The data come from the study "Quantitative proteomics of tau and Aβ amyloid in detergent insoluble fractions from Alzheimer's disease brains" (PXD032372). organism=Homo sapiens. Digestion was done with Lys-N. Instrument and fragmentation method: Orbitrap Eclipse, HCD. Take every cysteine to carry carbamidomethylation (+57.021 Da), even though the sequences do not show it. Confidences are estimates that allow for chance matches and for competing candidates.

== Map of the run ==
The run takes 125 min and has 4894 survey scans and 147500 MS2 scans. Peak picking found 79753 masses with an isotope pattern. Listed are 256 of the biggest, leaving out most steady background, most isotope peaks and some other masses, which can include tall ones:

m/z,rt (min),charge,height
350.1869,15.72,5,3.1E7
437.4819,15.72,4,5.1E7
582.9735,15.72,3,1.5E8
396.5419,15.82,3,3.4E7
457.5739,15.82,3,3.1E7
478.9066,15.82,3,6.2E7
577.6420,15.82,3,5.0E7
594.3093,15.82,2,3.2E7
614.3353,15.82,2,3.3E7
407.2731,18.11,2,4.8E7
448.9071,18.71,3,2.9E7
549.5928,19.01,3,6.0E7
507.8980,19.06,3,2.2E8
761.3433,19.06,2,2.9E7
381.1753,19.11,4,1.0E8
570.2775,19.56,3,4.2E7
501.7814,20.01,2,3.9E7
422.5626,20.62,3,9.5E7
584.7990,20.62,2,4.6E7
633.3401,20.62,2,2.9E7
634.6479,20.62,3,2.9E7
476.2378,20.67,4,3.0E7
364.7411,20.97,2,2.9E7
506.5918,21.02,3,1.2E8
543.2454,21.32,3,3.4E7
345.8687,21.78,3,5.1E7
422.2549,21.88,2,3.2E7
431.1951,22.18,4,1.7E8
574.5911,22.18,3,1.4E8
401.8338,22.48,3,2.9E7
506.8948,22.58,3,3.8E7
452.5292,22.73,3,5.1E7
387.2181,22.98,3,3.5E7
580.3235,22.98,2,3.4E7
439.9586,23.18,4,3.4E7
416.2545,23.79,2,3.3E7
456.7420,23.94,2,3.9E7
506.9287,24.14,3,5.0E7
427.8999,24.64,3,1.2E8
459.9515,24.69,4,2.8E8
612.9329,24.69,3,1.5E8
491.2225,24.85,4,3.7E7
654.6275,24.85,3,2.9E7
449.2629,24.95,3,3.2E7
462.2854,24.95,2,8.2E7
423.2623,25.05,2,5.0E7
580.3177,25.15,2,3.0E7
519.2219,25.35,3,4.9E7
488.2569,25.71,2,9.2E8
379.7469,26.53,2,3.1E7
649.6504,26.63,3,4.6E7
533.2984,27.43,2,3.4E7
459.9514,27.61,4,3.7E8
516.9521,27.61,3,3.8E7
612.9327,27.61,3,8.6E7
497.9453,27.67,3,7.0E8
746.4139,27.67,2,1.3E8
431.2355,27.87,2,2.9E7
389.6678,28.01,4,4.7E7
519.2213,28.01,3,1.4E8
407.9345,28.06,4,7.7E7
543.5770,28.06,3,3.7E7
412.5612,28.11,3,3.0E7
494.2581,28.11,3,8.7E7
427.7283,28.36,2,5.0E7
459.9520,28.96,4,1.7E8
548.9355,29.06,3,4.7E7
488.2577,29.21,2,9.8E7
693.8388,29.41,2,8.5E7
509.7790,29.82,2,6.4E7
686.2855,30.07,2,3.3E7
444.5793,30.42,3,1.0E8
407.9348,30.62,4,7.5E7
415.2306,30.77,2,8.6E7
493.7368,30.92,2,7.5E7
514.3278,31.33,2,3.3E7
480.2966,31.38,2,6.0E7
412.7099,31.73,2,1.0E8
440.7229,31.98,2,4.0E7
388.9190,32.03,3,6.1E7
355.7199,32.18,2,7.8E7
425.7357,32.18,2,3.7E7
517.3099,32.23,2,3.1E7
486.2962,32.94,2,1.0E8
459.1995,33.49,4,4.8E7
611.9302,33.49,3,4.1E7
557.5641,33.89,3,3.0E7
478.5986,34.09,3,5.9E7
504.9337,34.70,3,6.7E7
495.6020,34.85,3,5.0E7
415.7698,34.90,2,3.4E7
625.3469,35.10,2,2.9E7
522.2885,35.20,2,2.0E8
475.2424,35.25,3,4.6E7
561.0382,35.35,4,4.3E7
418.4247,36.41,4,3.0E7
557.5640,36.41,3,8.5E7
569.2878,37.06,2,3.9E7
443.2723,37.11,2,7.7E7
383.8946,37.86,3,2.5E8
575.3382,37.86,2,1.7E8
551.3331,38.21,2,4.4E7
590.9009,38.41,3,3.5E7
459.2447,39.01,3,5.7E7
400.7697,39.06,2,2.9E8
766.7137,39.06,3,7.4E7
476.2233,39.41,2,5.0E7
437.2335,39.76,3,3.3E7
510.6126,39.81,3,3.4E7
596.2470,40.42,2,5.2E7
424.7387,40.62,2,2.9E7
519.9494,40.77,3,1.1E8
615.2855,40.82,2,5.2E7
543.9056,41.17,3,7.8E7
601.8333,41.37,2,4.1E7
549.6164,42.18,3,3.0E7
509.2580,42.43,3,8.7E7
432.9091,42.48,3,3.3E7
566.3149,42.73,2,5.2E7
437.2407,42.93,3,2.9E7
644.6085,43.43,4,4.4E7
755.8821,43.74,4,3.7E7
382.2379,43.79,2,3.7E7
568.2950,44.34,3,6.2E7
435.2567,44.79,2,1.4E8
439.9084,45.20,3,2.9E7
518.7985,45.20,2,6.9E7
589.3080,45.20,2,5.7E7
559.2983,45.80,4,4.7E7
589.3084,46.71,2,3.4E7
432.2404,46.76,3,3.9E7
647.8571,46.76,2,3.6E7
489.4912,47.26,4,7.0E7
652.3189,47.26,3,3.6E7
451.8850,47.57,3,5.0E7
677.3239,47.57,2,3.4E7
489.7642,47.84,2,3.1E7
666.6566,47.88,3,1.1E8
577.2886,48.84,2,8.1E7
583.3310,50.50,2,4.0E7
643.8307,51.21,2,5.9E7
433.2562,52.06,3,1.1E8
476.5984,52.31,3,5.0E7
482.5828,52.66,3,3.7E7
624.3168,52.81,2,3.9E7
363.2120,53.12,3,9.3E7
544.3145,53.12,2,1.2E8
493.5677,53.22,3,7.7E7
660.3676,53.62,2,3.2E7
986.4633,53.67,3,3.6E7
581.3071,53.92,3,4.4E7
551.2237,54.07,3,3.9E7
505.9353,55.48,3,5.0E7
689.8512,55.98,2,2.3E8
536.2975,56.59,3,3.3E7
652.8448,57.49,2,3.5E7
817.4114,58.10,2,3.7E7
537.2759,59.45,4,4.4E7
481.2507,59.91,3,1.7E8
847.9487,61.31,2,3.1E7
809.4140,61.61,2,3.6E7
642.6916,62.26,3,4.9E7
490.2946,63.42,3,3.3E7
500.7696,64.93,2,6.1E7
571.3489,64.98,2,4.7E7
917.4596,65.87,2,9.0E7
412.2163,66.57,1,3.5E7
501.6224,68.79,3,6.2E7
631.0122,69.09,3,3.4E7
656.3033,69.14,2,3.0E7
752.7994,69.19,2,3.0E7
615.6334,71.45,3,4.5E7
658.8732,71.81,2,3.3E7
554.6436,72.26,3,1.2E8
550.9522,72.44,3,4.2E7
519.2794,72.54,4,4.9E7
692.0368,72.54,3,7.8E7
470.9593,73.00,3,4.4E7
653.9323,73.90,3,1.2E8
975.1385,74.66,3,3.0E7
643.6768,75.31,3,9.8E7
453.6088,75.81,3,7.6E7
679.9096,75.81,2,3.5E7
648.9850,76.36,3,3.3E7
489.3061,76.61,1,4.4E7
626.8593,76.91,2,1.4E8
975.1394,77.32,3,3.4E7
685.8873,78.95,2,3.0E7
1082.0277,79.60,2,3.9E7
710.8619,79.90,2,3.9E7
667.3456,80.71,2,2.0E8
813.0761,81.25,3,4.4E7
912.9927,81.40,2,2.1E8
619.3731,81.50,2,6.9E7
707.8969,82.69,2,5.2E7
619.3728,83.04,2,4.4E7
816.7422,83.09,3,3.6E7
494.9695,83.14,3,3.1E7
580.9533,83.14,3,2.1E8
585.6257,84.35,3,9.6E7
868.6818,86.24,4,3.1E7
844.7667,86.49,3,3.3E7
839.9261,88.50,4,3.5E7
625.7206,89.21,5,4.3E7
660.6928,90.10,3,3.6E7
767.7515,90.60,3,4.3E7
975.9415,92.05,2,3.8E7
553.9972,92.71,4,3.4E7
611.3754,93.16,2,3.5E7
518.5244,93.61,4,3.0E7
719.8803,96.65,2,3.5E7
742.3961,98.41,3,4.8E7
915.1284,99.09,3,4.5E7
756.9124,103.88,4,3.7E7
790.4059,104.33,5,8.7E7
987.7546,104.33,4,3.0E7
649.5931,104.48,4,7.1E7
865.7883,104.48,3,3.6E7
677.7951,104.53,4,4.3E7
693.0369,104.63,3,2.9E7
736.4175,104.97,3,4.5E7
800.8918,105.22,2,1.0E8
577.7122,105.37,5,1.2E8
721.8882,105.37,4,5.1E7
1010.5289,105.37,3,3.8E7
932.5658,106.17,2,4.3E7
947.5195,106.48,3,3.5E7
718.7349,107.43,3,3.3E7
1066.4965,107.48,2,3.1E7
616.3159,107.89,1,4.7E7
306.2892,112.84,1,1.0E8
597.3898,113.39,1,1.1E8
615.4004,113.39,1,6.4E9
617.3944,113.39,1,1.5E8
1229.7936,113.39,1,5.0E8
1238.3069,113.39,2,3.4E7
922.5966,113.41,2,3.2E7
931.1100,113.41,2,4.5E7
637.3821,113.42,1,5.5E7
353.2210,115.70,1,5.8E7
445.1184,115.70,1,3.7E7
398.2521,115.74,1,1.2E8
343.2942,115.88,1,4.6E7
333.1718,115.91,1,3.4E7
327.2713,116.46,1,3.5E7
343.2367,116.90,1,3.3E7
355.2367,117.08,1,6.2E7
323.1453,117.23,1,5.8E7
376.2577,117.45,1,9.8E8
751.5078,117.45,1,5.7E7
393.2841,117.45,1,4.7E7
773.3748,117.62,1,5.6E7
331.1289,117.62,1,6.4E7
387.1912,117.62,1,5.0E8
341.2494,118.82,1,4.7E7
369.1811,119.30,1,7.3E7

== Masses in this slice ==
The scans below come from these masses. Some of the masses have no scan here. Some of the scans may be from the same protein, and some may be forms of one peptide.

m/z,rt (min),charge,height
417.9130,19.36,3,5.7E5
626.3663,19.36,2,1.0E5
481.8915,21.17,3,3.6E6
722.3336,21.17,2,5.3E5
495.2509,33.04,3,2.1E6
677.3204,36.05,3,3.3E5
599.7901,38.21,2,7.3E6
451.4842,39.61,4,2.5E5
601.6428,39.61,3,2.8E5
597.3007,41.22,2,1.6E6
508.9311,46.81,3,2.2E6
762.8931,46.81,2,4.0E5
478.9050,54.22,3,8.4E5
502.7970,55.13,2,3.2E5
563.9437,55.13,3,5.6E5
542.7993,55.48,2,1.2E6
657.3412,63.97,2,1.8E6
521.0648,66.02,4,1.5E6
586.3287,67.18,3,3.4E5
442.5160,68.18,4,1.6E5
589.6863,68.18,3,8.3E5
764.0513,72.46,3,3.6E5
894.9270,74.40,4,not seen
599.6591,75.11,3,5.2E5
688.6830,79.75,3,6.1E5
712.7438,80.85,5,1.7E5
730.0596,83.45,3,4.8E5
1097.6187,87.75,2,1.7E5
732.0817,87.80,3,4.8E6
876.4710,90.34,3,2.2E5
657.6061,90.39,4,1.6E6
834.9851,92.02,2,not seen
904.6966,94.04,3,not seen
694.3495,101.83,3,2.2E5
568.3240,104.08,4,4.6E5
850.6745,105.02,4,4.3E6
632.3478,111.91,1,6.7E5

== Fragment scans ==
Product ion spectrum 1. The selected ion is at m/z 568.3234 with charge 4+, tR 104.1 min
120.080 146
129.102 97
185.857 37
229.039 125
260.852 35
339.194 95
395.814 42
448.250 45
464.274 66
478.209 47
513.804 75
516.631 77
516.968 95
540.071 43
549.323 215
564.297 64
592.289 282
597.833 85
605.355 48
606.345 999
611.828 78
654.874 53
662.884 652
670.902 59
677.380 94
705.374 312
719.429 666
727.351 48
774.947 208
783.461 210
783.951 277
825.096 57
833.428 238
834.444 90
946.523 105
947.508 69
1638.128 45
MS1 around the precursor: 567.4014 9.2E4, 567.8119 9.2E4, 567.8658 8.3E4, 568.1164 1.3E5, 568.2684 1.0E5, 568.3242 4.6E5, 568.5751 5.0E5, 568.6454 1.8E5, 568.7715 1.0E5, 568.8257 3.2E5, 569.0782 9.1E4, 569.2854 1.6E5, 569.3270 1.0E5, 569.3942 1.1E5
Ion assignments: [(464.27, "y8++"), (513.80, "y9++ +V"), (549.32, "y10++ +A"), (606.35, "y11++ +N"), (662.88, "y12++ +L"), (719.43, "y13++ +L"), (783.46, "y14++ +Q"), (592.29, "b5"), (705.37, "b6 +I"), (833.43, "b7 +Q"), (946.52, "b8 +L"), (597.83, "y11-NH3++"), (774.95, "y14-NH3++"), (564.30, "a5"), (677.38, "a6"), (478.21, "internal CFGI"), (120.08, "imm(F)")]
Peptide matches:
- KVCFGIQLLNAVSRVERALP [strong, 90%]
Protein: Monoglyceride lipase (MGLL, Q99685)

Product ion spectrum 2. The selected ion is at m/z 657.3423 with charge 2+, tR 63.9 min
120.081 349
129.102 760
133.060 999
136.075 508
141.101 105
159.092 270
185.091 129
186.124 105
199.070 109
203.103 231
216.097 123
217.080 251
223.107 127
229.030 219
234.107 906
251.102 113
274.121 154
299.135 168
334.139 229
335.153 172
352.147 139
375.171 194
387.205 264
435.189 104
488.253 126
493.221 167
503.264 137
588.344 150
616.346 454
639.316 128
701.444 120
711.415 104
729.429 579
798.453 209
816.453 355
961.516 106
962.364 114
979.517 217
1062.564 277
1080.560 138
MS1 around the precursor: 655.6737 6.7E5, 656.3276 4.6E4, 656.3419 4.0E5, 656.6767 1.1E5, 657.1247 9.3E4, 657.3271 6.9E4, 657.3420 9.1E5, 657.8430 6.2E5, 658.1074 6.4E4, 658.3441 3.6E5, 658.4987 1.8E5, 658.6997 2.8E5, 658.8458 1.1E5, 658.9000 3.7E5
Ion assignments: [(133.06, "y1 +N"), (234.11, "y2 +T"), (335.15, "y3 +T"), (503.26, "b4"), (616.35, "b5 +L"), (729.43, "b6 +I"), (816.45, "b7 +S"), (979.52, "b8 +Y"), (1080.56, "b9 +T"), (216.10, "y2-H2O"), (217.08, "y2-NH3"), (711.42, "b6-H2O"), (798.45, "b7-H2O"), (961.52, "b8-H2O"), (1062.56, "b9-H2O"), (185.09, "internal TT-H2O"), (203.10, "internal TT"), (223.11, "internal SY-CO"), (251.10, "internal SY"), (274.12, "internal CL"), (334.14, "internal SYT-H2O"), (352.15, "internal SYT"), (387.21, "internal CLL"), (488.25, "internal TCLL"), (136.08, "imm(Y)")]
Peptide matches:
- KTCLLISYTTN [very strong, 99%]
Protein: Cell division control protein 42 homolog (CDC42, P60953) (or a close relative)

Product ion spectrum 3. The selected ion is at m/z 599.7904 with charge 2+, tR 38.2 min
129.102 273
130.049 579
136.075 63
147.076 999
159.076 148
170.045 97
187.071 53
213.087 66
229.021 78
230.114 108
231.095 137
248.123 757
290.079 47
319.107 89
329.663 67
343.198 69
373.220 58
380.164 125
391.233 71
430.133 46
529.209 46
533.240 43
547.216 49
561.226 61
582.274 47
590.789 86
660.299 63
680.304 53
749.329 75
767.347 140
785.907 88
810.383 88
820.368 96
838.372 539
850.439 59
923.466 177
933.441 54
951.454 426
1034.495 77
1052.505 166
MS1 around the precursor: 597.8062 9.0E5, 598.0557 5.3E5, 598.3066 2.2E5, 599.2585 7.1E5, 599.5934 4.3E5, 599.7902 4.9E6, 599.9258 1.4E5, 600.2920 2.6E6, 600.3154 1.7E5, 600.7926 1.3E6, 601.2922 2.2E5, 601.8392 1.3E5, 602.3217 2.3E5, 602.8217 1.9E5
Ion assignments: [(147.08, "y1 +Q"), (248.12, "y2 +T"), (391.23, "b3 +KYV"), (680.30, "b5 +EC"), (838.37, "b7 +SA"), (951.45, "b8 +L"), (1052.51, "b9 +T"), (130.05, "y1-NH3"), (230.11, "y2-H2O"), (231.10, "y2-NH3"), (343.20, "y3-H2O"), (373.22, "b3-H2O"), (749.33, "b6-H2O"), (820.37, "b7-H2O"), (933.44, "b8-H2O"), (1034.50, "b9-H2O"), (810.38, "a7"), (923.47, "a8"), (590.79, "precursor-H2O++"), (159.08, "internal SA"), (290.08, "internal EC"), (319.11, "internal CSA"), (136.08, "imm(Y)")]
Peptide matches:
- KYVECSALTQ [very strong, 99%]
Protein: Cell division control protein 42 homolog (CDC42, P60953)

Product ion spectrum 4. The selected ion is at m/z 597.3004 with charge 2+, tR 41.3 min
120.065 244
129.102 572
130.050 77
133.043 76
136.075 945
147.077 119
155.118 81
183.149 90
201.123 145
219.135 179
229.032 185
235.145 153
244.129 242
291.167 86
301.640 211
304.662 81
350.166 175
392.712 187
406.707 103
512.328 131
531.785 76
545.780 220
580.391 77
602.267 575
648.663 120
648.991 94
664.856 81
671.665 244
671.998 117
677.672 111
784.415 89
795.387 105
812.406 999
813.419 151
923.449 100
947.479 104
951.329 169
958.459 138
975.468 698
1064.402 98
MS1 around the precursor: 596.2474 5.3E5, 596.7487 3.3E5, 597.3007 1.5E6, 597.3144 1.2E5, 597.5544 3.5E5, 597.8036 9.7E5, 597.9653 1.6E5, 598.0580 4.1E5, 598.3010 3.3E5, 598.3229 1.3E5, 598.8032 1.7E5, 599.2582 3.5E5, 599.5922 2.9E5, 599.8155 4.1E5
Ion assignments: [(120.07, "y1 +T"), (219.14, "y2 +V"), (602.27, "b5"), (301.64, "b5++"), (350.17, "b6++ +P"), (812.41, "b7 +L"), (406.71, "b7++"), (975.47, "b8 +Y"), (201.12, "y2-H2O"), (795.39, "b7-NH3"), (784.42, "a7"), (947.48, "a8"), (133.04, "imm(C(cam))"), (136.08, "imm(Y)")]
Peptide matches:
- KQANCPLYVT [very strong, 99%]
Protein: Dihydropyrimidinase-related protein 4 (DPYSL4, O14531)

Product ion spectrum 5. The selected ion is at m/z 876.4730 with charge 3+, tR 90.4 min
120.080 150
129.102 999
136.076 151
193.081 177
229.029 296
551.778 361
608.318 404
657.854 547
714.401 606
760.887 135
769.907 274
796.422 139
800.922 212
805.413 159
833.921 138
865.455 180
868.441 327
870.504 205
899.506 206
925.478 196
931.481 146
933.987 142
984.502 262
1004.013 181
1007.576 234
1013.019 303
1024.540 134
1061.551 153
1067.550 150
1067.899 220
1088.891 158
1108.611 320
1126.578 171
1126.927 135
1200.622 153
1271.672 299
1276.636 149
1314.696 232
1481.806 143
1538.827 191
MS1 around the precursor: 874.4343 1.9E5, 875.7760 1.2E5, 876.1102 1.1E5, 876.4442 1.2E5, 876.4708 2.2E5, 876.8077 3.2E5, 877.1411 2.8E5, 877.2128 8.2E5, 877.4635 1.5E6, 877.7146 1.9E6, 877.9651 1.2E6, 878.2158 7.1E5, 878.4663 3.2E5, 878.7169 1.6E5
Ion assignments: [(899.51, "y9"), (1200.62, "y11 +WD"), (551.78, "b11++"), (608.32, "b12++ +L"), (1314.70, "b13 +V"), (657.85, "b13++"), (714.40, "b14++ +I")]
Peptide matches:
- KGRISVGSDSDLVIWDPDAVKIVSA [weak, 60%]
Protein: Dihydropyrimidinase-related protein 3 (DPYSL3, Q14195), if the peptide is right
Apparently also in the isolation window: KLLEGEETRFSTFAGSITGPLYTHRPPITISS [z=4] - y2 193.08, y8 870.50, y10 1108.61, y11 1271.67, y13 1481.81, y14 1538.83

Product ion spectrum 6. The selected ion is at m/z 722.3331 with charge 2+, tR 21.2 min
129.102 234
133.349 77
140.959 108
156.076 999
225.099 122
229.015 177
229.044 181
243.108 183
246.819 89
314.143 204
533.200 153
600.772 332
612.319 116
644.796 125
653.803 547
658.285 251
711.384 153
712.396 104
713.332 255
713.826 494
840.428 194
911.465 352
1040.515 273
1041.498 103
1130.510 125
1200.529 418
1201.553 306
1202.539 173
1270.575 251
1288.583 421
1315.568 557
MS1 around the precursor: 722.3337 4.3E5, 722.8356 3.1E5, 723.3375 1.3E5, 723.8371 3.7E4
Ion assignments: [(156.08, "y1 +H"), (243.11, "y2 +S"), (314.14, "y3 +A"), (612.32, "y6 +RAA"), (711.38, "y7 +V"), (840.43, "y8 +E"), (911.47, "y9 +A"), (1040.52, "y10 +E"), (1200.53, "y11 +C"), (600.77, "y11++"), (1315.57, "y12 +D"), (658.29, "y12++"), (533.20, "b4"), (1130.51, "b10"), (1201.55, "b11 +A"), (1288.58, "b12 +S"), (644.80, "b12++"), (225.10, "y2-H2O"), (1270.58, "b12-H2O"), (713.33, "precursor-H2O++"), (713.83, "precursor-NH3++")]
Peptide matches:
- KDCEAEVRAAASH [very strong, 99%]
Protein: Serine/threonine-protein phosphatase 2A 65 kDa regulatory subunit A alpha isoform (PPP2R1A, P30153)

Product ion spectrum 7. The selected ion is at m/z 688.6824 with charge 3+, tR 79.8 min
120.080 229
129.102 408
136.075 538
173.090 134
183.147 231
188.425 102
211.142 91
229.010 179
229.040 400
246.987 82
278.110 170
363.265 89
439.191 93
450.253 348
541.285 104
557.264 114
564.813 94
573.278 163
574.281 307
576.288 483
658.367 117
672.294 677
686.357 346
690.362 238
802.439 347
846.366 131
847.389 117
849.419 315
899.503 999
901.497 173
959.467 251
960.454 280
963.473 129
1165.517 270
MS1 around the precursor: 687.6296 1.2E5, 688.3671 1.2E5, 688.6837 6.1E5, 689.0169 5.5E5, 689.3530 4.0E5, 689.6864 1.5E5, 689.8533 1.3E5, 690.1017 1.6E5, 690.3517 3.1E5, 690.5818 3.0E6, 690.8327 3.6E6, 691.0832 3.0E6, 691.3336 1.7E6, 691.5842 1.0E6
Ion assignments: [(576.29, "y5"), (802.44, "y7 +LI"), (899.50, "y8 +P"), (450.25, "y8++"), (573.28, "b5"), (686.36, "b6 +I"), (849.42, "b7 +Y"), (963.47, "b8 +N"), (1165.52, "b10 +SD"), (959.47, "y17-H2O++"), (658.37, "a6"), (136.08, "imm(Y)")]
Peptide matches:
- KTEVDIYNSDPLICRAGL [strong, 90%]
Protein: Monoglyceride lipase (MGLL, Q99685)

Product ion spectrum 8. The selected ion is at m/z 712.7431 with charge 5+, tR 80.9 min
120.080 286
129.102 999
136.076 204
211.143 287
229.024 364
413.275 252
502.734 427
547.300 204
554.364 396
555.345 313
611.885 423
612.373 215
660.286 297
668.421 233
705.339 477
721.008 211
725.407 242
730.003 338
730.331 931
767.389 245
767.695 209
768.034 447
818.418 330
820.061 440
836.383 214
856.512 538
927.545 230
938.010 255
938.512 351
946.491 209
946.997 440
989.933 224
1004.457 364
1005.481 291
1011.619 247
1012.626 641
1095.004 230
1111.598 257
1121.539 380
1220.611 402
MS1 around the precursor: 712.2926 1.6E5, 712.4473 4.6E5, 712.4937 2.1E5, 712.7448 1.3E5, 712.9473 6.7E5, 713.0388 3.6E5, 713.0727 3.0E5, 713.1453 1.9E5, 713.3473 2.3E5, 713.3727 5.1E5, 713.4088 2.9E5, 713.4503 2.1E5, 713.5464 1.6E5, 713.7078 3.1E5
Ion assignments: [(836.38, "y7"), (1004.46, "y9 +PA"), (502.73, "y9++"), (730.00, "b19+++"), (767.70, "b20+++ +L"), (120.08, "imm(F)"), (136.08, "imm(Y)"), (768.03, "b20+++ isotope")]
Peptide matches:
- KAASDLMSYCEQHARNDPLLVGVPASENPFKD [weak, 60%]
Protein: Guanine nucleotide-binding protein G(I)/G(S)/G(O) subunit gamma-7 (GNG7, O60262), if the peptide is right
Apparently also in the isolation window: KETLGTGAFSEVVLAEEKATG [z=3] - y7 705.34, y8 818.42, b11 1121.54, b12 1220.61

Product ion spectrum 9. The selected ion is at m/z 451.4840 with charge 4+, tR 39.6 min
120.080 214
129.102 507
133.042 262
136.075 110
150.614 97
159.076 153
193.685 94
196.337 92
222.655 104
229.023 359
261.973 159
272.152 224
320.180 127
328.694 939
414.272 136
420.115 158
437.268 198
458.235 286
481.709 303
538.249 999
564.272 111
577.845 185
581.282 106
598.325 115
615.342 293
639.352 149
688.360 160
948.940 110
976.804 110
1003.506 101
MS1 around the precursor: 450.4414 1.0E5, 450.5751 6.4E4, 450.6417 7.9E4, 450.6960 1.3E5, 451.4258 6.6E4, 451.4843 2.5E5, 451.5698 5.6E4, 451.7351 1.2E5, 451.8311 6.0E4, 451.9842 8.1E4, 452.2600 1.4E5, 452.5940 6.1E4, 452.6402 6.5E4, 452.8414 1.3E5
Ion assignments: [(222.66, "y3++ +RRL"), (328.69, "y5++ +PD"), (458.24, "y8++ +SGD"), (538.25, "y9++ +C"), (414.27, "b4"), (615.34, "b6 +NS"), (639.35, "y5-NH3"), (320.18, "y5-NH3++"), (598.33, "b6-NH3"), (420.12, "internal CSGD"), (133.04, "imm(C(cam))")]
Peptide matches:
- KVSVNSLCSGDPDRRL [strong, 90%]
Protein: Copine-4 (CPNE4, Q96A23)

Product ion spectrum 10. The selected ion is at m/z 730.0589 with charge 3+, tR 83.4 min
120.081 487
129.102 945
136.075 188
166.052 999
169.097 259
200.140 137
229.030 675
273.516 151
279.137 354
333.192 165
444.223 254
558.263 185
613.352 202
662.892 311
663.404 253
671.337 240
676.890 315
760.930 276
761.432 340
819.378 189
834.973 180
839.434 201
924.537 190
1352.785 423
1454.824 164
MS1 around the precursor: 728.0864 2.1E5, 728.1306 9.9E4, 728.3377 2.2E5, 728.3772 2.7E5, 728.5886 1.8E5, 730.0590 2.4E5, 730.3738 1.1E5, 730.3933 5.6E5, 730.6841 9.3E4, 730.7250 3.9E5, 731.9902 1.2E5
Ion assignments: [(166.05, "y1 +M(ox)"), (279.14, "y2 +L"), (200.14, "b2 +KA"), (924.54, "b9"), (1352.79, "b13"), (676.89, "b13++"), (760.93, "b15++ +PA"), (819.38, "y7-NH3"), (169.10, "internal PA"), (444.22, "internal PAFQ"), (558.26, "internal PAFQN"), (120.08, "imm(F)"), (761.43, "b15++ isotope")]
Peptide matches:
- KAVGPEITKTDLVPAFQNLM(ox) [strong, 90%]
Protein: Serine/threonine-protein phosphatase 2A 65 kDa regulatory subunit A alpha isoform (PPP2R1A, P30153)

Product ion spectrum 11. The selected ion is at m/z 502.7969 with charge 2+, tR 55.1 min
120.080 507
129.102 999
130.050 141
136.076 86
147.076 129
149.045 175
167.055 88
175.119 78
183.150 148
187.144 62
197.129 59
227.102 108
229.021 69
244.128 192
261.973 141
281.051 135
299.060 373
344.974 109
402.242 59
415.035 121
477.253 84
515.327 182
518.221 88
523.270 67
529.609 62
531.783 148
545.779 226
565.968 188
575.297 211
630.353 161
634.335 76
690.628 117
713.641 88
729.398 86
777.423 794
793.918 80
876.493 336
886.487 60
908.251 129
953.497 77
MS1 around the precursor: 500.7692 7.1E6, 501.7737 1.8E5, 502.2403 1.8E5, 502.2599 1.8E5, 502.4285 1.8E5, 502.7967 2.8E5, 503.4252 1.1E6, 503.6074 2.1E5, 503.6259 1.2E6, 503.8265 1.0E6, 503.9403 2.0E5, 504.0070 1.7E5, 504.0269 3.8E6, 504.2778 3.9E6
Ion assignments: [(175.12, "y1 +R"), (402.24, "y3 +LN"), (515.33, "y4 +L"), (630.35, "y5 +D"), (777.42, "y6 +F"), (876.49, "y7 +V"), (120.08, "imm(F)")]
Peptide matches:
- KVFDLLNR [very strong, 99%]
Protein: Kinesin-like protein KIF2A (KIF2A, O00139)

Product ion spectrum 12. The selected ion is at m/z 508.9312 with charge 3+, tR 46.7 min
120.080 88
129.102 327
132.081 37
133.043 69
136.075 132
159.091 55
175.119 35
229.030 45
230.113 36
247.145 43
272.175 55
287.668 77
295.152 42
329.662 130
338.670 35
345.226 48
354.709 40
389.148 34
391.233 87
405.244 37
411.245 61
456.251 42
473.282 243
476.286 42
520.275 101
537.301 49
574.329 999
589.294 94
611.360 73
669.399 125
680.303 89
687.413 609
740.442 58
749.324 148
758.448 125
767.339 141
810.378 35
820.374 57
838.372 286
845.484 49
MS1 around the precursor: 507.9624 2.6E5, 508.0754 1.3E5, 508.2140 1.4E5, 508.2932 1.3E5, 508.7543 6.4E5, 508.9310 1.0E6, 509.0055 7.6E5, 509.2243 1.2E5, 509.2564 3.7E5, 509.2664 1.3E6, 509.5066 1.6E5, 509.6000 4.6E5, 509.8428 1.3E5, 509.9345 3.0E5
Compared with scan 3, the neutral mass is about 326.21 Da heavier. Shared peaks include scan 3's b3, b5 and b7. Moved by the same mass: that scan's y1 to 473.28 (y4 here), y2 to 574.33 (y5 here).
Ion assignments: [(345.23, "y3 +RGL"), (473.28, "y4 +Q"), (574.33, "y5 +T"), (287.67, "y5++"), (687.41, "y6 +L"), (758.45, "y7 +A"), (845.48, "y8 +S"), (391.23, "b3 +KYV"), (520.28, "b4 +E"), (680.30, "b5 +C"), (767.34, "b6 +S"), (838.37, "b7 +A"), (456.25, "y4-NH3"), (669.40, "y6-H2O"), (740.44, "y7-H2O"), (749.32, "b6-H2O"), (810.38, "a7"), (230.11, "internal TQ"), (389.15, "internal VEC"), (133.04, "imm(C(cam))"), (136.08, "imm(Y)")]
Peptide matches:
- KYVECSALTQRGL [very strong, 99%]
Protein: a variant or close relative of Cell division control protein 42 homolog (CDC42, P60953)

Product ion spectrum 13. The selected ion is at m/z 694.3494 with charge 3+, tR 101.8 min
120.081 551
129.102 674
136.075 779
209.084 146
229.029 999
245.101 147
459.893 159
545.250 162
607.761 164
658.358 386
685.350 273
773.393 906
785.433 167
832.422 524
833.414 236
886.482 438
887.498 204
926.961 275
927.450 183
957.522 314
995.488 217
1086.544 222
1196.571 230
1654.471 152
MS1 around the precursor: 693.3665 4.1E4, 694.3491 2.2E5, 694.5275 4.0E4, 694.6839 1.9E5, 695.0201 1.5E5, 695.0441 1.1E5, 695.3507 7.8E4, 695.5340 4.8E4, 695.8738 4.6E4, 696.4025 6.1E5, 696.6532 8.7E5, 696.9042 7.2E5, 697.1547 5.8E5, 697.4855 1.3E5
Ion assignments: [(658.36, "y5"), (773.39, "y6 +D"), (886.48, "y7 +L"), (957.52, "y8 +A"), (1086.54, "y9 +E"), (685.35, "b6"), (832.42, "b7 +F"), (995.49, "b8 +Y"), (926.96, "b15++"), (545.25, "internal DCLR"), (120.08, "imm(F)"), (136.08, "imm(Y)")]
Peptide matches:
- KEQLGEFYEALDCLRIP [very strong, 99%]
Protein: Alpha-1-acid glycoprotein 1 (ORM1, P02763)

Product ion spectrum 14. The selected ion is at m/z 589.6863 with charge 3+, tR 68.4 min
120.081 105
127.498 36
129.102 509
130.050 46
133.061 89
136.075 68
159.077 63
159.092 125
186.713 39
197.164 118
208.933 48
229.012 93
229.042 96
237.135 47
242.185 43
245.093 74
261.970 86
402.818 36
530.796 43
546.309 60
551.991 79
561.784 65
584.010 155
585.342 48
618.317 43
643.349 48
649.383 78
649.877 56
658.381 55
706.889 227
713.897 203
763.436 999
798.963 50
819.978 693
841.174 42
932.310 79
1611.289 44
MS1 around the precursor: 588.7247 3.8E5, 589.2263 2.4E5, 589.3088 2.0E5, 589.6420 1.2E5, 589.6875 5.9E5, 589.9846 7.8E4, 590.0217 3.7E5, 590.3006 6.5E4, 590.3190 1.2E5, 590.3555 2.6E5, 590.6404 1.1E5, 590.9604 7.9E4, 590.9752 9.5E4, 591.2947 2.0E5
Ion assignments: [(658.38, "y6"), (649.38, "y11++"), (713.90, "y12++ +E"), (763.44, "y13++ +V"), (819.98, "y14++ +L"), (242.19, "b2 +KL"), (584.01, "precursor-NH3+++")]
Peptide matches:
- KLVEQLRIEAGIERI [strong, 90%]
Protein: Guanine nucleotide-binding protein G(I)/G(S)/G(O) subunit gamma-7 (GNG7, O60262)

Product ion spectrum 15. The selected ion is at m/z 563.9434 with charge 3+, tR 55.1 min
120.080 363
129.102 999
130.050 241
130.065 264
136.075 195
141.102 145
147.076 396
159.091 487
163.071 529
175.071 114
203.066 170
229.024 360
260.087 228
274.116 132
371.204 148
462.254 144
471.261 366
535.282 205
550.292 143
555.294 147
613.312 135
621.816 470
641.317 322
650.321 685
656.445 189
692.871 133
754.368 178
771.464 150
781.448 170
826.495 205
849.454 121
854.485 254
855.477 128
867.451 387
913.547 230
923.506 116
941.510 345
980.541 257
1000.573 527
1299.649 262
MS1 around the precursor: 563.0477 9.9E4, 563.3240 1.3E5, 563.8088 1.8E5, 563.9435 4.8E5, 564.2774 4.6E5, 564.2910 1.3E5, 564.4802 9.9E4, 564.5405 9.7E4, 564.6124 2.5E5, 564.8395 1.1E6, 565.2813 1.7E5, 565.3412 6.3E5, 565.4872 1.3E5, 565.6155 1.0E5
Ion assignments: nothing assigned
Peptide matches: no reliable match

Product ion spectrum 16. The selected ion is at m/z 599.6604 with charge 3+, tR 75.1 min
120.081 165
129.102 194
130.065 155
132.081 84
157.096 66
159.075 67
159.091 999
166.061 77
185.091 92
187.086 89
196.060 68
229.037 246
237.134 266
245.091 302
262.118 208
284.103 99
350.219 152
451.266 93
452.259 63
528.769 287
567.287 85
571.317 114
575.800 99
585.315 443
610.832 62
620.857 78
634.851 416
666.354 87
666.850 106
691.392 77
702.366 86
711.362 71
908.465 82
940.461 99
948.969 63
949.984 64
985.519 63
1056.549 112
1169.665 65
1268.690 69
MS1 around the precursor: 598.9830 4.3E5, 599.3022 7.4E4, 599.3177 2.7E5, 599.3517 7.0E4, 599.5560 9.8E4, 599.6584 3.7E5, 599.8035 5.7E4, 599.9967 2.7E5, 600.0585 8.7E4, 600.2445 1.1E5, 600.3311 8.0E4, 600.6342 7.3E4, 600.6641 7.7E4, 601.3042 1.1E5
Ion assignments: [(1056.55, "b11"), (528.77, "b11++"), (585.32, "b12++ +L"), (1268.69, "b13 +V"), (634.85, "b13++"), (691.39, "b14++ +I"), (159.09, "imm(W)")]
Peptide matches:
- KGRVAVGSDADLVIWNP [strong, 90%]
Protein: Dihydropyrimidinase-related protein 4 (DPYSL4, O14531)

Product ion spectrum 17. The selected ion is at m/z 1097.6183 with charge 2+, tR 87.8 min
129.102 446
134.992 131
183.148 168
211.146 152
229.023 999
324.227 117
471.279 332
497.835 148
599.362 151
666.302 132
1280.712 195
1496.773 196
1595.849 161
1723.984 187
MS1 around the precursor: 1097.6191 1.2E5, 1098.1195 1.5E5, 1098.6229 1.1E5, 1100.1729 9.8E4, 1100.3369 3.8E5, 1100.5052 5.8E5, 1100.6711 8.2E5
Ion assignments: [(471.28, "y4"), (1280.71, "b12"), (1496.77, "b14 +SE"), (1595.85, "b15 +V"), (324.23, "internal PIL")]
Peptide matches:
- KIGPILDNSTLQSEVKPILE [weak, 60%]
Protein: Serine/threonine-protein phosphatase 2A 65 kDa regulatory subunit A alpha isoform (PPP2R1A, P30153), if the peptide is right

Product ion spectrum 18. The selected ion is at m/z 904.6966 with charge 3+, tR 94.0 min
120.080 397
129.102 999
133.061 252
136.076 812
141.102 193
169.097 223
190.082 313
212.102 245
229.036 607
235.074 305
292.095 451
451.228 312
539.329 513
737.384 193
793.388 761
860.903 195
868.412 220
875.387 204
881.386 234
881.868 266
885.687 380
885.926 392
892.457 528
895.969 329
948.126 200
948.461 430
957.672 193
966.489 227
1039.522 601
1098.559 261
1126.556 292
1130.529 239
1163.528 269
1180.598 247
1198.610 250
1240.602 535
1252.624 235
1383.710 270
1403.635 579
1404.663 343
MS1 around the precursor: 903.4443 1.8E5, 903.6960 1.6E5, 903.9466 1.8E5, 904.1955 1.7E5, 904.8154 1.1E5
Ion assignments: nothing assigned
Peptide matches: unknown

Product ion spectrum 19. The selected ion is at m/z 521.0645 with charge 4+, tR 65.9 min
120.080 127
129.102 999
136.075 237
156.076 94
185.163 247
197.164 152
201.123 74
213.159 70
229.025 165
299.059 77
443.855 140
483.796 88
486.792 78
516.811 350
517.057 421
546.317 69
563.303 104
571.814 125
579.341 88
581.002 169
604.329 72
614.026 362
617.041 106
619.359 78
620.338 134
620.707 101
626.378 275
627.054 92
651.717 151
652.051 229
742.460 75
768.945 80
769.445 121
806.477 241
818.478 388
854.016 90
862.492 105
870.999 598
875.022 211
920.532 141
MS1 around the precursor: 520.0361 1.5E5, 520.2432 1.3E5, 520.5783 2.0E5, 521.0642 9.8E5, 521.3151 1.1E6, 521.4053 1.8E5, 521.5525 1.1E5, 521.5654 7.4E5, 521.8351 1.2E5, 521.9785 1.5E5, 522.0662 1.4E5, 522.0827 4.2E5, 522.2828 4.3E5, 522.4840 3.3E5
Compared with scan 14, the neutral mass is about 314.19 Da heavier. Moved by the same mass, divided by the ion's charge: scan 14's y11++ to 806.48 (y14++ here), y12++ to 871.00 (y15++ here), y13++ to 920.53 (y16++ here).
Ion assignments: [(486.79, "y9++"), (806.48, "y14++"), (871.00, "y15++ +E"), (581.00, "y15+++"), (920.53, "y16++ +V"), (614.03, "y16+++"), (651.72, "y17+++ +L"), (619.36, "b11++"), (818.48, "b14++ +IER"), (875.02, "b15++ +I"), (626.38, "b16+++ +K"), (862.49, "y15-NH3++"), (516.81, "precursor-NH3++++"), (185.16, "internal LV-CO"), (213.16, "internal LV"), (517.06, "precursor-NH3++++ isotope"), (652.05, "y17+++ isotope")]
Peptide matches:
- KLVEQLRIEAGIERIKVS [very strong, 99%]
Protein: Guanine nucleotide-binding protein G(I)/G(S)/G(O) subunit gamma-7 (GNG7, O60262)

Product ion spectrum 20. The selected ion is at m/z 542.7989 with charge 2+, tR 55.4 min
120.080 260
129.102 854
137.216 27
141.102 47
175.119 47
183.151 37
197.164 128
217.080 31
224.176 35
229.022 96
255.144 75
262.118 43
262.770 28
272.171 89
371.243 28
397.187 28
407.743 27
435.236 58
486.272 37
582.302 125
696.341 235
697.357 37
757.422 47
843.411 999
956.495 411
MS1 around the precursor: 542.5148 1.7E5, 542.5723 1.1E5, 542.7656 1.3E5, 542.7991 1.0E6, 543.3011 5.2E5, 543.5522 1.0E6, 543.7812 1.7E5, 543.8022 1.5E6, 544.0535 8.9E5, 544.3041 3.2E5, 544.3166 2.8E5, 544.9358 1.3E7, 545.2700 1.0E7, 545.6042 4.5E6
Ion assignments: [(175.12, "y1 +R"), (272.17, "y2 +P"), (435.24, "y3 +Y"), (582.30, "y4 +F"), (696.34, "y5 +N"), (843.41, "y6 +F"), (956.50, "y7 +I"), (255.14, "y2-NH3"), (224.18, "b2-H2O"), (371.24, "b3-H2O"), (486.27, "b4-NH3"), (262.12, "internal FN"), (120.08, "imm(F)")]
Peptide matches:
- KIFNFYPR [very strong, 99%]
Protein: Dihydropyrimidinase-related protein 4 (DPYSL4, O14531)

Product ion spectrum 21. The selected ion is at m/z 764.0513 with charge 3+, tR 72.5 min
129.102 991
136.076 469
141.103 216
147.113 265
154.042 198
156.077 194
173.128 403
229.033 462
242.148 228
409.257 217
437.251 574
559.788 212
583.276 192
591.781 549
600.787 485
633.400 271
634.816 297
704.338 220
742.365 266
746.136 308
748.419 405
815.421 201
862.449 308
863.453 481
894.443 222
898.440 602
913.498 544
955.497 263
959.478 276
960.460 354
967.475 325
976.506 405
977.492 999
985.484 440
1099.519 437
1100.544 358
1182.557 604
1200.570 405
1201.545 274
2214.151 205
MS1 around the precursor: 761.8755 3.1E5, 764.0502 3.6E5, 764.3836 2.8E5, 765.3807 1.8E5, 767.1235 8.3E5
Ion assignments: nothing assigned
Peptide matches: none found

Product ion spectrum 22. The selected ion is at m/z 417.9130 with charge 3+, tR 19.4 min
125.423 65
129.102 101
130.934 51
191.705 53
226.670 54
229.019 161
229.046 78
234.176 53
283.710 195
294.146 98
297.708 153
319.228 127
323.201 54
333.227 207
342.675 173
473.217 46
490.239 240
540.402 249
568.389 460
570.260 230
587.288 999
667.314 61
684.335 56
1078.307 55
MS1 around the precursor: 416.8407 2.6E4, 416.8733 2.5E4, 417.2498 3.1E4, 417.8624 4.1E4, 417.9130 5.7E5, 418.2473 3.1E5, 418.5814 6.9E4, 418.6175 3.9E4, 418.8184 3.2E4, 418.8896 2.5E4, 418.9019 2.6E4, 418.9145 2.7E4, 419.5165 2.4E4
Ion assignments: [(490.24, "y5"), (587.29, "y6 +P"), (294.15, "y6++"), (684.34, "y7 +P"), (342.68, "y7++"), (568.39, "b5"), (333.23, "b6++ +P"), (473.22, "y5-NH3"), (570.26, "y6-NH3"), (667.31, "y7-NH3")]
Peptide matches:
- KRIVAPPGGRSN [strong, 90%]
Protein: Dihydropyrimidinase-related protein 3 (DPYSL3, Q14195)

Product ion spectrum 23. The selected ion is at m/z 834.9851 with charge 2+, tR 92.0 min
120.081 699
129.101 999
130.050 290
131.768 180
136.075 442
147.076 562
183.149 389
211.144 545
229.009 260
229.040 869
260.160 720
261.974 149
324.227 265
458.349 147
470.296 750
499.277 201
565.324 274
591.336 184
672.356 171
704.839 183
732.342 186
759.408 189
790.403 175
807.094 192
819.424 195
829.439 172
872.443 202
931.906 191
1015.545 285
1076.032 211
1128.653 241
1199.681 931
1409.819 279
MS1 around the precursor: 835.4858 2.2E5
Ion assignments: [(147.08, "y1 +Q"), (260.16, "y2 +I"), (470.30, "y4 +PI"), (1015.55, "b9"), (1128.65, "b10 +I"), (1199.68, "b11 +A"), (1409.82, "b13 +PI"), (130.05, "y1-NH3"), (499.28, "b9-H2O++"), (591.34, "b11-H2O++"), (183.15, "internal PI-CO"), (211.14, "internal PI"), (324.23, "internal PII"), (136.08, "imm(Y)")]
Peptide matches:
- KLQLYGPTNIAPIIQ [strong, 90%]
Protein: Copine-4 (CPNE4, Q96A23)

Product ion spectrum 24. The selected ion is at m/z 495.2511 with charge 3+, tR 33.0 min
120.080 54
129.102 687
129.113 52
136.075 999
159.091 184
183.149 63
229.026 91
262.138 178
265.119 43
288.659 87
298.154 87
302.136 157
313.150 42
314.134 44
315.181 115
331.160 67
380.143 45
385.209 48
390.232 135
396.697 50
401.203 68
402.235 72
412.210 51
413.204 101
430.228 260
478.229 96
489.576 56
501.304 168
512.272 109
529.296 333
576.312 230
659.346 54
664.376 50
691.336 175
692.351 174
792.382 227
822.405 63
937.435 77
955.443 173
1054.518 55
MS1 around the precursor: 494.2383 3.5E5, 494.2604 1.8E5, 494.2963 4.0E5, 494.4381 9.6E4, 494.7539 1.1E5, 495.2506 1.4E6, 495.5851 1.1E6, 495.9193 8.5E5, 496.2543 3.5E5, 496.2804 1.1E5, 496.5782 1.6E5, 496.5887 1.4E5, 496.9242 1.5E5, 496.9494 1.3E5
Ion assignments: [(262.14, "y2 +KD"), (390.23, "y3 +K"), (576.31, "y4 +W"), (288.66, "y4++"), (691.34, "y5 +D"), (792.38, "y6 +T"), (396.70, "y6++"), (955.44, "y7 +Y"), (478.23, "y7++"), (1054.52, "y8 +V"), (331.16, "b3 +KSD"), (430.23, "b4 +V"), (529.30, "b5 +V"), (692.35, "b6 +Y"), (937.44, "y7-H2O"), (313.15, "b3-H2O"), (314.13, "b3-NH3"), (413.20, "b4-NH3"), (512.27, "b5-NH3"), (402.24, "a4"), (501.30, "a5"), (489.58, "precursor-NH3+++"), (265.12, "internal YT"), (302.14, "internal SDV"), (315.18, "internal WK"), (380.14, "internal YTD"), (401.20, "internal SDVV"), (136.08, "imm(Y)"), (159.09, "imm(W)")]
Peptide matches:
- KSDVVYTDWKKD [very strong, 99%]
Protein: Alpha-1-acid glycoprotein 1 (ORM1, P02763)

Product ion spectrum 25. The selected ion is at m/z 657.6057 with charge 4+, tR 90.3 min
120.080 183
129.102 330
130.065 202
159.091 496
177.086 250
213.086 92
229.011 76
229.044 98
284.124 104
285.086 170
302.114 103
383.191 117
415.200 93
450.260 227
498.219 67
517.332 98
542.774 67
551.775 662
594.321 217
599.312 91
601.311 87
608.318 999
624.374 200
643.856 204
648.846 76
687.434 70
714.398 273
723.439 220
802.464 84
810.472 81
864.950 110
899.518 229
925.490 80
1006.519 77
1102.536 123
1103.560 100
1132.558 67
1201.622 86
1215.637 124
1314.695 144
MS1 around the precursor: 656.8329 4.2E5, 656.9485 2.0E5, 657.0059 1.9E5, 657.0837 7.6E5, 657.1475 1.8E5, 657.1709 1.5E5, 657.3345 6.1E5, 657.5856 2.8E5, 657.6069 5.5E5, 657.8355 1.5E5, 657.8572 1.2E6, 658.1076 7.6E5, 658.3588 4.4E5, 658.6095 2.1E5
Ion assignments: [(177.09, "y2 +SA"), (517.33, "y5 +KIV"), (687.43, "y7 +AV"), (802.46, "y8 +D"), (899.52, "y9 +P"), (450.26, "y9++"), (1102.54, "b11"), (551.78, "b11++"), (1215.64, "b12 +L"), (608.32, "b12++"), (1314.70, "b13 +V"), (714.40, "b14++ +I"), (864.95, "b16++ +WD"), (1006.52, "b19++ +PDA"), (624.37, "b6-NH3"), (542.77, "b11-H2O++"), (599.31, "b12-H2O++"), (648.85, "b13-H2O++"), (213.09, "internal DP"), (284.12, "internal PDA"), (302.11, "internal WD"), (383.19, "internal PDAV"), (159.09, "imm(W)")]
Peptide matches:
- KGRISVGSDSDLVIWDPDAVKIVSA [strong, 90%]
Protein: Dihydropyrimidinase-related protein 3 (DPYSL3, Q14195)

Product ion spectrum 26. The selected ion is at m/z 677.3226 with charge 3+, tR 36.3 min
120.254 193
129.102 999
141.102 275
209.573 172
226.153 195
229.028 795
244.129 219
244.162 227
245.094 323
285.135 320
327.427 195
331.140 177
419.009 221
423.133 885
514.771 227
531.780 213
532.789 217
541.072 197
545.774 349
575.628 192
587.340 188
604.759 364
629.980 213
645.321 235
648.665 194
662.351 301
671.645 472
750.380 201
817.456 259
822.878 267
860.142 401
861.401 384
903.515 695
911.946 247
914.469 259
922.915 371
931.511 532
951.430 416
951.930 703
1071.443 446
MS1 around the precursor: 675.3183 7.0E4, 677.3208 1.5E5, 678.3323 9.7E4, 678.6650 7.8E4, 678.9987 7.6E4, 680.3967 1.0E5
Ion assignments: nothing assigned
Peptide matches: no confident match

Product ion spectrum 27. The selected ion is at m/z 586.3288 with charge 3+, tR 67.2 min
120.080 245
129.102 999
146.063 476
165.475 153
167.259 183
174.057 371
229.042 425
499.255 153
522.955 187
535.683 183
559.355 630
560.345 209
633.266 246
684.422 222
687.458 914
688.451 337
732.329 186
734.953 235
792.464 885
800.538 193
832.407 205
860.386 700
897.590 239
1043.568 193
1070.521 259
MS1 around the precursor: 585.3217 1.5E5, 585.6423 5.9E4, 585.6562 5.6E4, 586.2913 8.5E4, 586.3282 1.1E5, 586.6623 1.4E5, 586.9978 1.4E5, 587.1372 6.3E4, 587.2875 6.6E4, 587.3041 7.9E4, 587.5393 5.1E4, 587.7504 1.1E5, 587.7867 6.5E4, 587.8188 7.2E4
Ion assignments: [(559.36, "y5"), (687.46, "y6 +K"), (800.54, "y7 +I"), (897.59, "y8 +P"), (684.42, "y12++"), (734.95, "y13++ +T"), (792.46, "y14++ +D"), (174.06, "b1 +(ac)-M"), (633.27, "b5"), (732.33, "b6 +V"), (860.39, "b7 +Q"), (1070.52, "b9 +PI"), (146.06, "a1")]
Peptide matches:
- (ac)-MDTSRVQPIKLARVT [very strong, 99%]
Protein: Small ribosomal subunit protein eS28 (RPS28, P62857)

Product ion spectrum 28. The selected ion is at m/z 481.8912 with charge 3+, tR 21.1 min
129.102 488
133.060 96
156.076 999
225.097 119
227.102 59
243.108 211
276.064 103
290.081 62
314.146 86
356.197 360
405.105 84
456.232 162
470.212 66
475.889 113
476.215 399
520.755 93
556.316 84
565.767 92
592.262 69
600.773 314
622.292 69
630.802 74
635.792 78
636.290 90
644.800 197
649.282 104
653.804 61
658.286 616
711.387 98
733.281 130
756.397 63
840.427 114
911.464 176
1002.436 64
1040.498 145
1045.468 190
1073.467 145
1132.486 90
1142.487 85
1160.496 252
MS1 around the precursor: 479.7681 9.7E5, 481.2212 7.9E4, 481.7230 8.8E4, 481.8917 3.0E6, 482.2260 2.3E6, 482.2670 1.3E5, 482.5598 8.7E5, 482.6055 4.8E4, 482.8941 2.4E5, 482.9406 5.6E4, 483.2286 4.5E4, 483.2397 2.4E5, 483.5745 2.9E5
The same neutral mass as scan 6, in a different charge state and at about the same time. The peaks in common include scan 6's y2, y3, y7, y8, y9, y10, y11++ and y12++.
Ion assignments: [(156.08, "y1 +H"), (243.11, "y2 +S"), (314.15, "y3 +A"), (711.39, "y7"), (356.20, "y7++"), (840.43, "y8 +E"), (911.46, "y9 +A"), (456.23, "y9++"), (1040.50, "y10 +E"), (520.76, "y10++"), (600.77, "y11++ +C"), (658.29, "y12++ +D"), (733.28, "b6"), (565.77, "b10++"), (644.80, "b12++ +AS"), (225.10, "y2-H2O"), (592.26, "y11-NH3++"), (649.28, "y12-H2O++"), (227.10, "b2-NH3"), (635.79, "b12-H2O++"), (636.29, "b12-NH3++"), (475.89, "precursor-H2O+++"), (476.22, "precursor-NH3+++"), (276.06, "internal DC"), (290.08, "internal CE"), (405.11, "internal DCE")]
Peptide matches:
- KDCEAEVRAAASH [very strong, 99%]
Protein: Serine/threonine-protein phosphatase 2A 65 kDa regulatory subunit A alpha isoform (PPP2R1A, P30153)

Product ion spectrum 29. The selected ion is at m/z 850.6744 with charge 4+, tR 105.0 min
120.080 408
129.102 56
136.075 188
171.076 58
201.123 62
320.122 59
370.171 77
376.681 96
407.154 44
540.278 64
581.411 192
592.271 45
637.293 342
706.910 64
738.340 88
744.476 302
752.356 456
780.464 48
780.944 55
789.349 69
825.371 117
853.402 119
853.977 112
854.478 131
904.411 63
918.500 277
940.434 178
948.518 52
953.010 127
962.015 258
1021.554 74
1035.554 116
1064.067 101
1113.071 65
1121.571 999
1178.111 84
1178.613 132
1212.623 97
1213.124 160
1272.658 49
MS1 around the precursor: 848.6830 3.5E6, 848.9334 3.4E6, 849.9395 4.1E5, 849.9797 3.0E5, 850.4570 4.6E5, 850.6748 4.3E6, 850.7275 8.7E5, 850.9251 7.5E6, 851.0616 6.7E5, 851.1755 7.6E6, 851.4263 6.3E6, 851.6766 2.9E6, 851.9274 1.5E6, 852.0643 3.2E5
Ion assignments: [(407.15, "y3 +QME"), (129.10, "b2++ +KK"), (1021.55, "b18++")]
Peptide matches:
- KKRRTSSQSIGQVMPNSRQEDPGPIQSQME [weak, 60%]
Protein: Cyclin-dependent kinase-like 3 (CDKL3, Q8IVW4), if the peptide is right

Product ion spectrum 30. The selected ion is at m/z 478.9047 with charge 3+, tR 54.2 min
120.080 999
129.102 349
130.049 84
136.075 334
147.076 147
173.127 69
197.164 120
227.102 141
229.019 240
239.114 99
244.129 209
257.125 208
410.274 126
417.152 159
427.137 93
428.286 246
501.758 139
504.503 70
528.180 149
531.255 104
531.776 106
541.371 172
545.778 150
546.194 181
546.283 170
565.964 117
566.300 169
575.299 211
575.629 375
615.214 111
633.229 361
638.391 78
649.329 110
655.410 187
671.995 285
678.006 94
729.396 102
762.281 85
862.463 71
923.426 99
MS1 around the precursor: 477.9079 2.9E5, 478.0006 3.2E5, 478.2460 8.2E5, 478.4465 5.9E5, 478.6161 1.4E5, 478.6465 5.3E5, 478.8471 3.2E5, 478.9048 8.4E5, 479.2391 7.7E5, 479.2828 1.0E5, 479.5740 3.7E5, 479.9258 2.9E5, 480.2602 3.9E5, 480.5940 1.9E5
Ion assignments: [(257.13, "y2 +HT"), (417.15, "y3 +C"), (546.19, "y4 +E"), (633.23, "y5 +S"), (428.29, "b4"), (541.37, "b5 +L"), (655.41, "b6 +N"), (239.11, "y2-H2O"), (528.18, "y4-H2O"), (615.21, "y5-H2O"), (762.28, "y6-H2O"), (410.27, "b4-H2O"), (638.39, "b6-NH3"), (649.33, "b11-H2O++"), (427.14, "internal ECH"), (120.08, "imm(F)")]
Peptide matches:
- KVLSLNFSECHT [very strong, 99%]
Protein: Ras GTPase-activating protein-binding protein 2 (G3BP2, Q9UN86)

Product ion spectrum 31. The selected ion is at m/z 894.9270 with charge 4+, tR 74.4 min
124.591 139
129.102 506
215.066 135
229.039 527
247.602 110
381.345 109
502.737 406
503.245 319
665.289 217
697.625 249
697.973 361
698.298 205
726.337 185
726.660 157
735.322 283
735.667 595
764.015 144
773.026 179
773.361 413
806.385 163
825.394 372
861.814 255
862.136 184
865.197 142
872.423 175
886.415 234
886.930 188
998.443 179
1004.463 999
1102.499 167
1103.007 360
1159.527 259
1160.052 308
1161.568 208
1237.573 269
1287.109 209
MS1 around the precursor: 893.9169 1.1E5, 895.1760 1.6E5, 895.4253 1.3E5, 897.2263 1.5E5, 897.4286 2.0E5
Ion assignments: [(1004.46, "y9"), (502.74, "y9++"), (665.29, "b17+++"), (697.63, "b18+++ +P"), (1102.50, "b19++ +L"), (735.32, "b19+++"), (773.03, "b20+++ +L"), (773.36, "b20+++ isotope"), (1103.01, "b19++ isotope")]
Peptide matches:
- KAASDLM(ox)SYCEQHARNDPLLVGVPASENPFKD picked at isotope +1 [weak, 45%]
- KAASDLM(ox)SYCEQHARN(deam)DPLLVGVPASENPFKD [very weak, 10%]
Protein: Guanine nucleotide-binding protein G(I)/G(S)/G(O) subunit gamma-7 (GNG7, O60262), if the peptide is right

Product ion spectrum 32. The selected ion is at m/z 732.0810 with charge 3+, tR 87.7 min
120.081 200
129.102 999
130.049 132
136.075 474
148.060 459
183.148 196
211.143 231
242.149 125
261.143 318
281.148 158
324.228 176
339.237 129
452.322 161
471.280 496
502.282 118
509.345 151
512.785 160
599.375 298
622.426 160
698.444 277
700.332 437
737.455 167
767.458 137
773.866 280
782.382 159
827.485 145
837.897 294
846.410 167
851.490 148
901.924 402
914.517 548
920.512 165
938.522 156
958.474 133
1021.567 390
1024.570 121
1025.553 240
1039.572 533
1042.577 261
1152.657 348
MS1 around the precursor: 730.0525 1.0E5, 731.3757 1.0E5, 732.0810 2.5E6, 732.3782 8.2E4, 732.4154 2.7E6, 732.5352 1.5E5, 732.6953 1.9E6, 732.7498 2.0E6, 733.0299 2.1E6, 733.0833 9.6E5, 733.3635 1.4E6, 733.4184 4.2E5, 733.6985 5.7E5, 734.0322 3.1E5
Ion assignments: [(148.06, "y1 +E"), (261.14, "y2 +L"), (471.28, "y4 +PI"), (599.38, "y5 +K"), (698.44, "y6 +V"), (827.49, "y7 +E"), (914.52, "y8 +S"), (1042.58, "y9 +Q"), (509.35, "b5"), (622.43, "b6 +L"), (737.46, "b7 +D"), (851.49, "b8 +N"), (938.52, "b9 +S"), (1039.57, "b10 +T"), (1152.66, "b11 +L"), (130.05, "y1-H2O"), (1024.57, "y9-H2O"), (1025.55, "y9-NH3"), (512.79, "y9-H2O++"), (920.51, "b9-H2O"), (1021.57, "b10-H2O"), (183.15, "internal PI-CO"), (211.14, "internal PI"), (242.15, "internal LQ"), (324.23, "internal PIL"), (339.24, "internal KPI"), (452.32, "internal KPIL")]
Peptide matches:
- KIGPILDNSTLQSEVKPILE [very strong, 99%]
Protein: Serine/threonine-protein phosphatase 2A 65 kDa regulatory subunit A alpha isoform (PPP2R1A, P30153)

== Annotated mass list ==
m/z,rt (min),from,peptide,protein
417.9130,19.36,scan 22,KRIVAPPGGRSN,DPYSL3
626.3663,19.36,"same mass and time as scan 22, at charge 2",KRIVAPPGGRSN,DPYSL3
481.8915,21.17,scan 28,KDCEAEVRAAASH,PPP2R1A
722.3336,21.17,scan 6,KDCEAEVRAAASH,PPP2R1A
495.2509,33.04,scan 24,KSDVVYTDWKKD,ORM1
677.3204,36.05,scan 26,unlabelled,-
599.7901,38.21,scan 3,KYVECSALTQ,CDC42
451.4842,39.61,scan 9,KVSVNSLCSGDPDRRL,CPNE4
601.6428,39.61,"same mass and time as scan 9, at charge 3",KVSVNSLCSGDPDRRL,CPNE4
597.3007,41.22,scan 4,KQANCPLYVT,DPYSL4
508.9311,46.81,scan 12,KYVECSALTQRGL,a variant or close relative of CDC42
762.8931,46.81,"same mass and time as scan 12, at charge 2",KYVECSALTQRGL,a variant or close relative of CDC42
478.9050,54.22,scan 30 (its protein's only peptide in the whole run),KVLSLNFSECHT,G3BP2 (rests on one peptide)
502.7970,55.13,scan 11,KVFDLLNR,KIF2A
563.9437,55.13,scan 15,unlabelled,-
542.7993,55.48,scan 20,KIFNFYPR,DPYSL4
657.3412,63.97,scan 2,KTCLLISYTTN,CDC42 (or a close relative)
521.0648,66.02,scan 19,KLVEQLRIEAGIERIKVS,GNG7
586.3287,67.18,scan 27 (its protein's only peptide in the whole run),(ac)-MDTSRVQPIKLARVT,RPS28 (rests on one peptide)
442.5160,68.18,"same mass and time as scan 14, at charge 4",KLVEQLRIEAGIERI,GNG7
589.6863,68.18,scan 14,KLVEQLRIEAGIERI,GNG7
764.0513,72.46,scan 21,unlabelled,-
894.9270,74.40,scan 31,KAASDLM(ox)SYCEQHARNDPLLVGVPASENPFKD picked at isotope +1 (only a guess),"GNG7, if the peptide is right"
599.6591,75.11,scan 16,KGRVAVGSDADLVIWNP,DPYSL4
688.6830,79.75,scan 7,KTEVDIYNSDPLICRAGL,MGLL
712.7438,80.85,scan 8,KAASDLMSYCEQHARNDPLLVGVPASENPFKD (uncertain),"GNG7, if the peptide is right"
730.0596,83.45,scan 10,KAVGPEITKTDLVPAFQNLM(ox),PPP2R1A
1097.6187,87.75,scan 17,KIGPILDNSTLQSEVKPILE (uncertain),"PPP2R1A, if the peptide is right"
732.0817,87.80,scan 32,KIGPILDNSTLQSEVKPILE,PPP2R1A
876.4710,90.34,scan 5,KGRISVGSDSDLVIWDPDAVKIVSA (uncertain),"DPYSL3, if the peptide is right"
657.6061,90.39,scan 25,KGRISVGSDSDLVIWDPDAVKIVSA,DPYSL3
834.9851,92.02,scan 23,KLQLYGPTNIAPIIQ,CPNE4
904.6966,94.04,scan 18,unlabelled,-
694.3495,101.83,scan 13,KEQLGEFYEALDCLRIP,ORM1
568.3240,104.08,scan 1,KVCFGIQLLNAVSRVERALP,MGLL
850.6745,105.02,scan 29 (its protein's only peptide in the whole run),KKRRTSSQSIGQVMPNSRQEDPGPIQSQME (uncertain),"CDKL3, if the peptide is right (rests on one peptide)"
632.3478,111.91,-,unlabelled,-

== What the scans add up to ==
- Scans 1 and 7: 2 peptides of Monoglyceride lipase (MGLL, Q99685). These scans cover residues 188-225 of its 303 residues.
- Scans 2, 3 and 12: 3 peptides of Cell division control protein 42 homolog (CDC42, P60953) or of its close relatives.
- Scans 4, 16 and 20: 3 peptides of Dihydropyrimidinase-related protein 4 (DPYSL4, O14531). These scans cover residues 244-253 and 390-414 of its 572 residues.
- Scans 6, 10, 28 and 32: 3 peptides of Serine/threonine-protein phosphatase 2A 65 kDa regulatory subunit A alpha isoform (PPP2R1A, P30153). These scans cover residues 272-304 and 546-565 of its 589 residues. Scan 17 may belong here too.
- Scans 9 and 23: 2 peptides of Copine-4 (CPNE4, Q96A23). These scans cover residues 211-226 and 404-418 of its 557 residues.
- Scans 13 and 24: 2 peptides of Alpha-1-acid glycoprotein 1 (ORM1, P02763). These scans cover residues 153-181 of its 201 residues.
- Scans 14 and 19: 2 peptides of Guanine nucleotide-binding protein G(I)/G(S)/G(O) subunit gamma-7 (GNG7, O60262). These scans cover residues 12-29 of its 68 residues. Scans 8 and 31 may belong here too.
- Scans 22 and 25: 2 peptides of Dihydropyrimidinase-related protein 3 (DPYSL3, Q14195). These scans cover residues 398-422 and 554-565 of its 570 residues. Scan 5 may belong here too.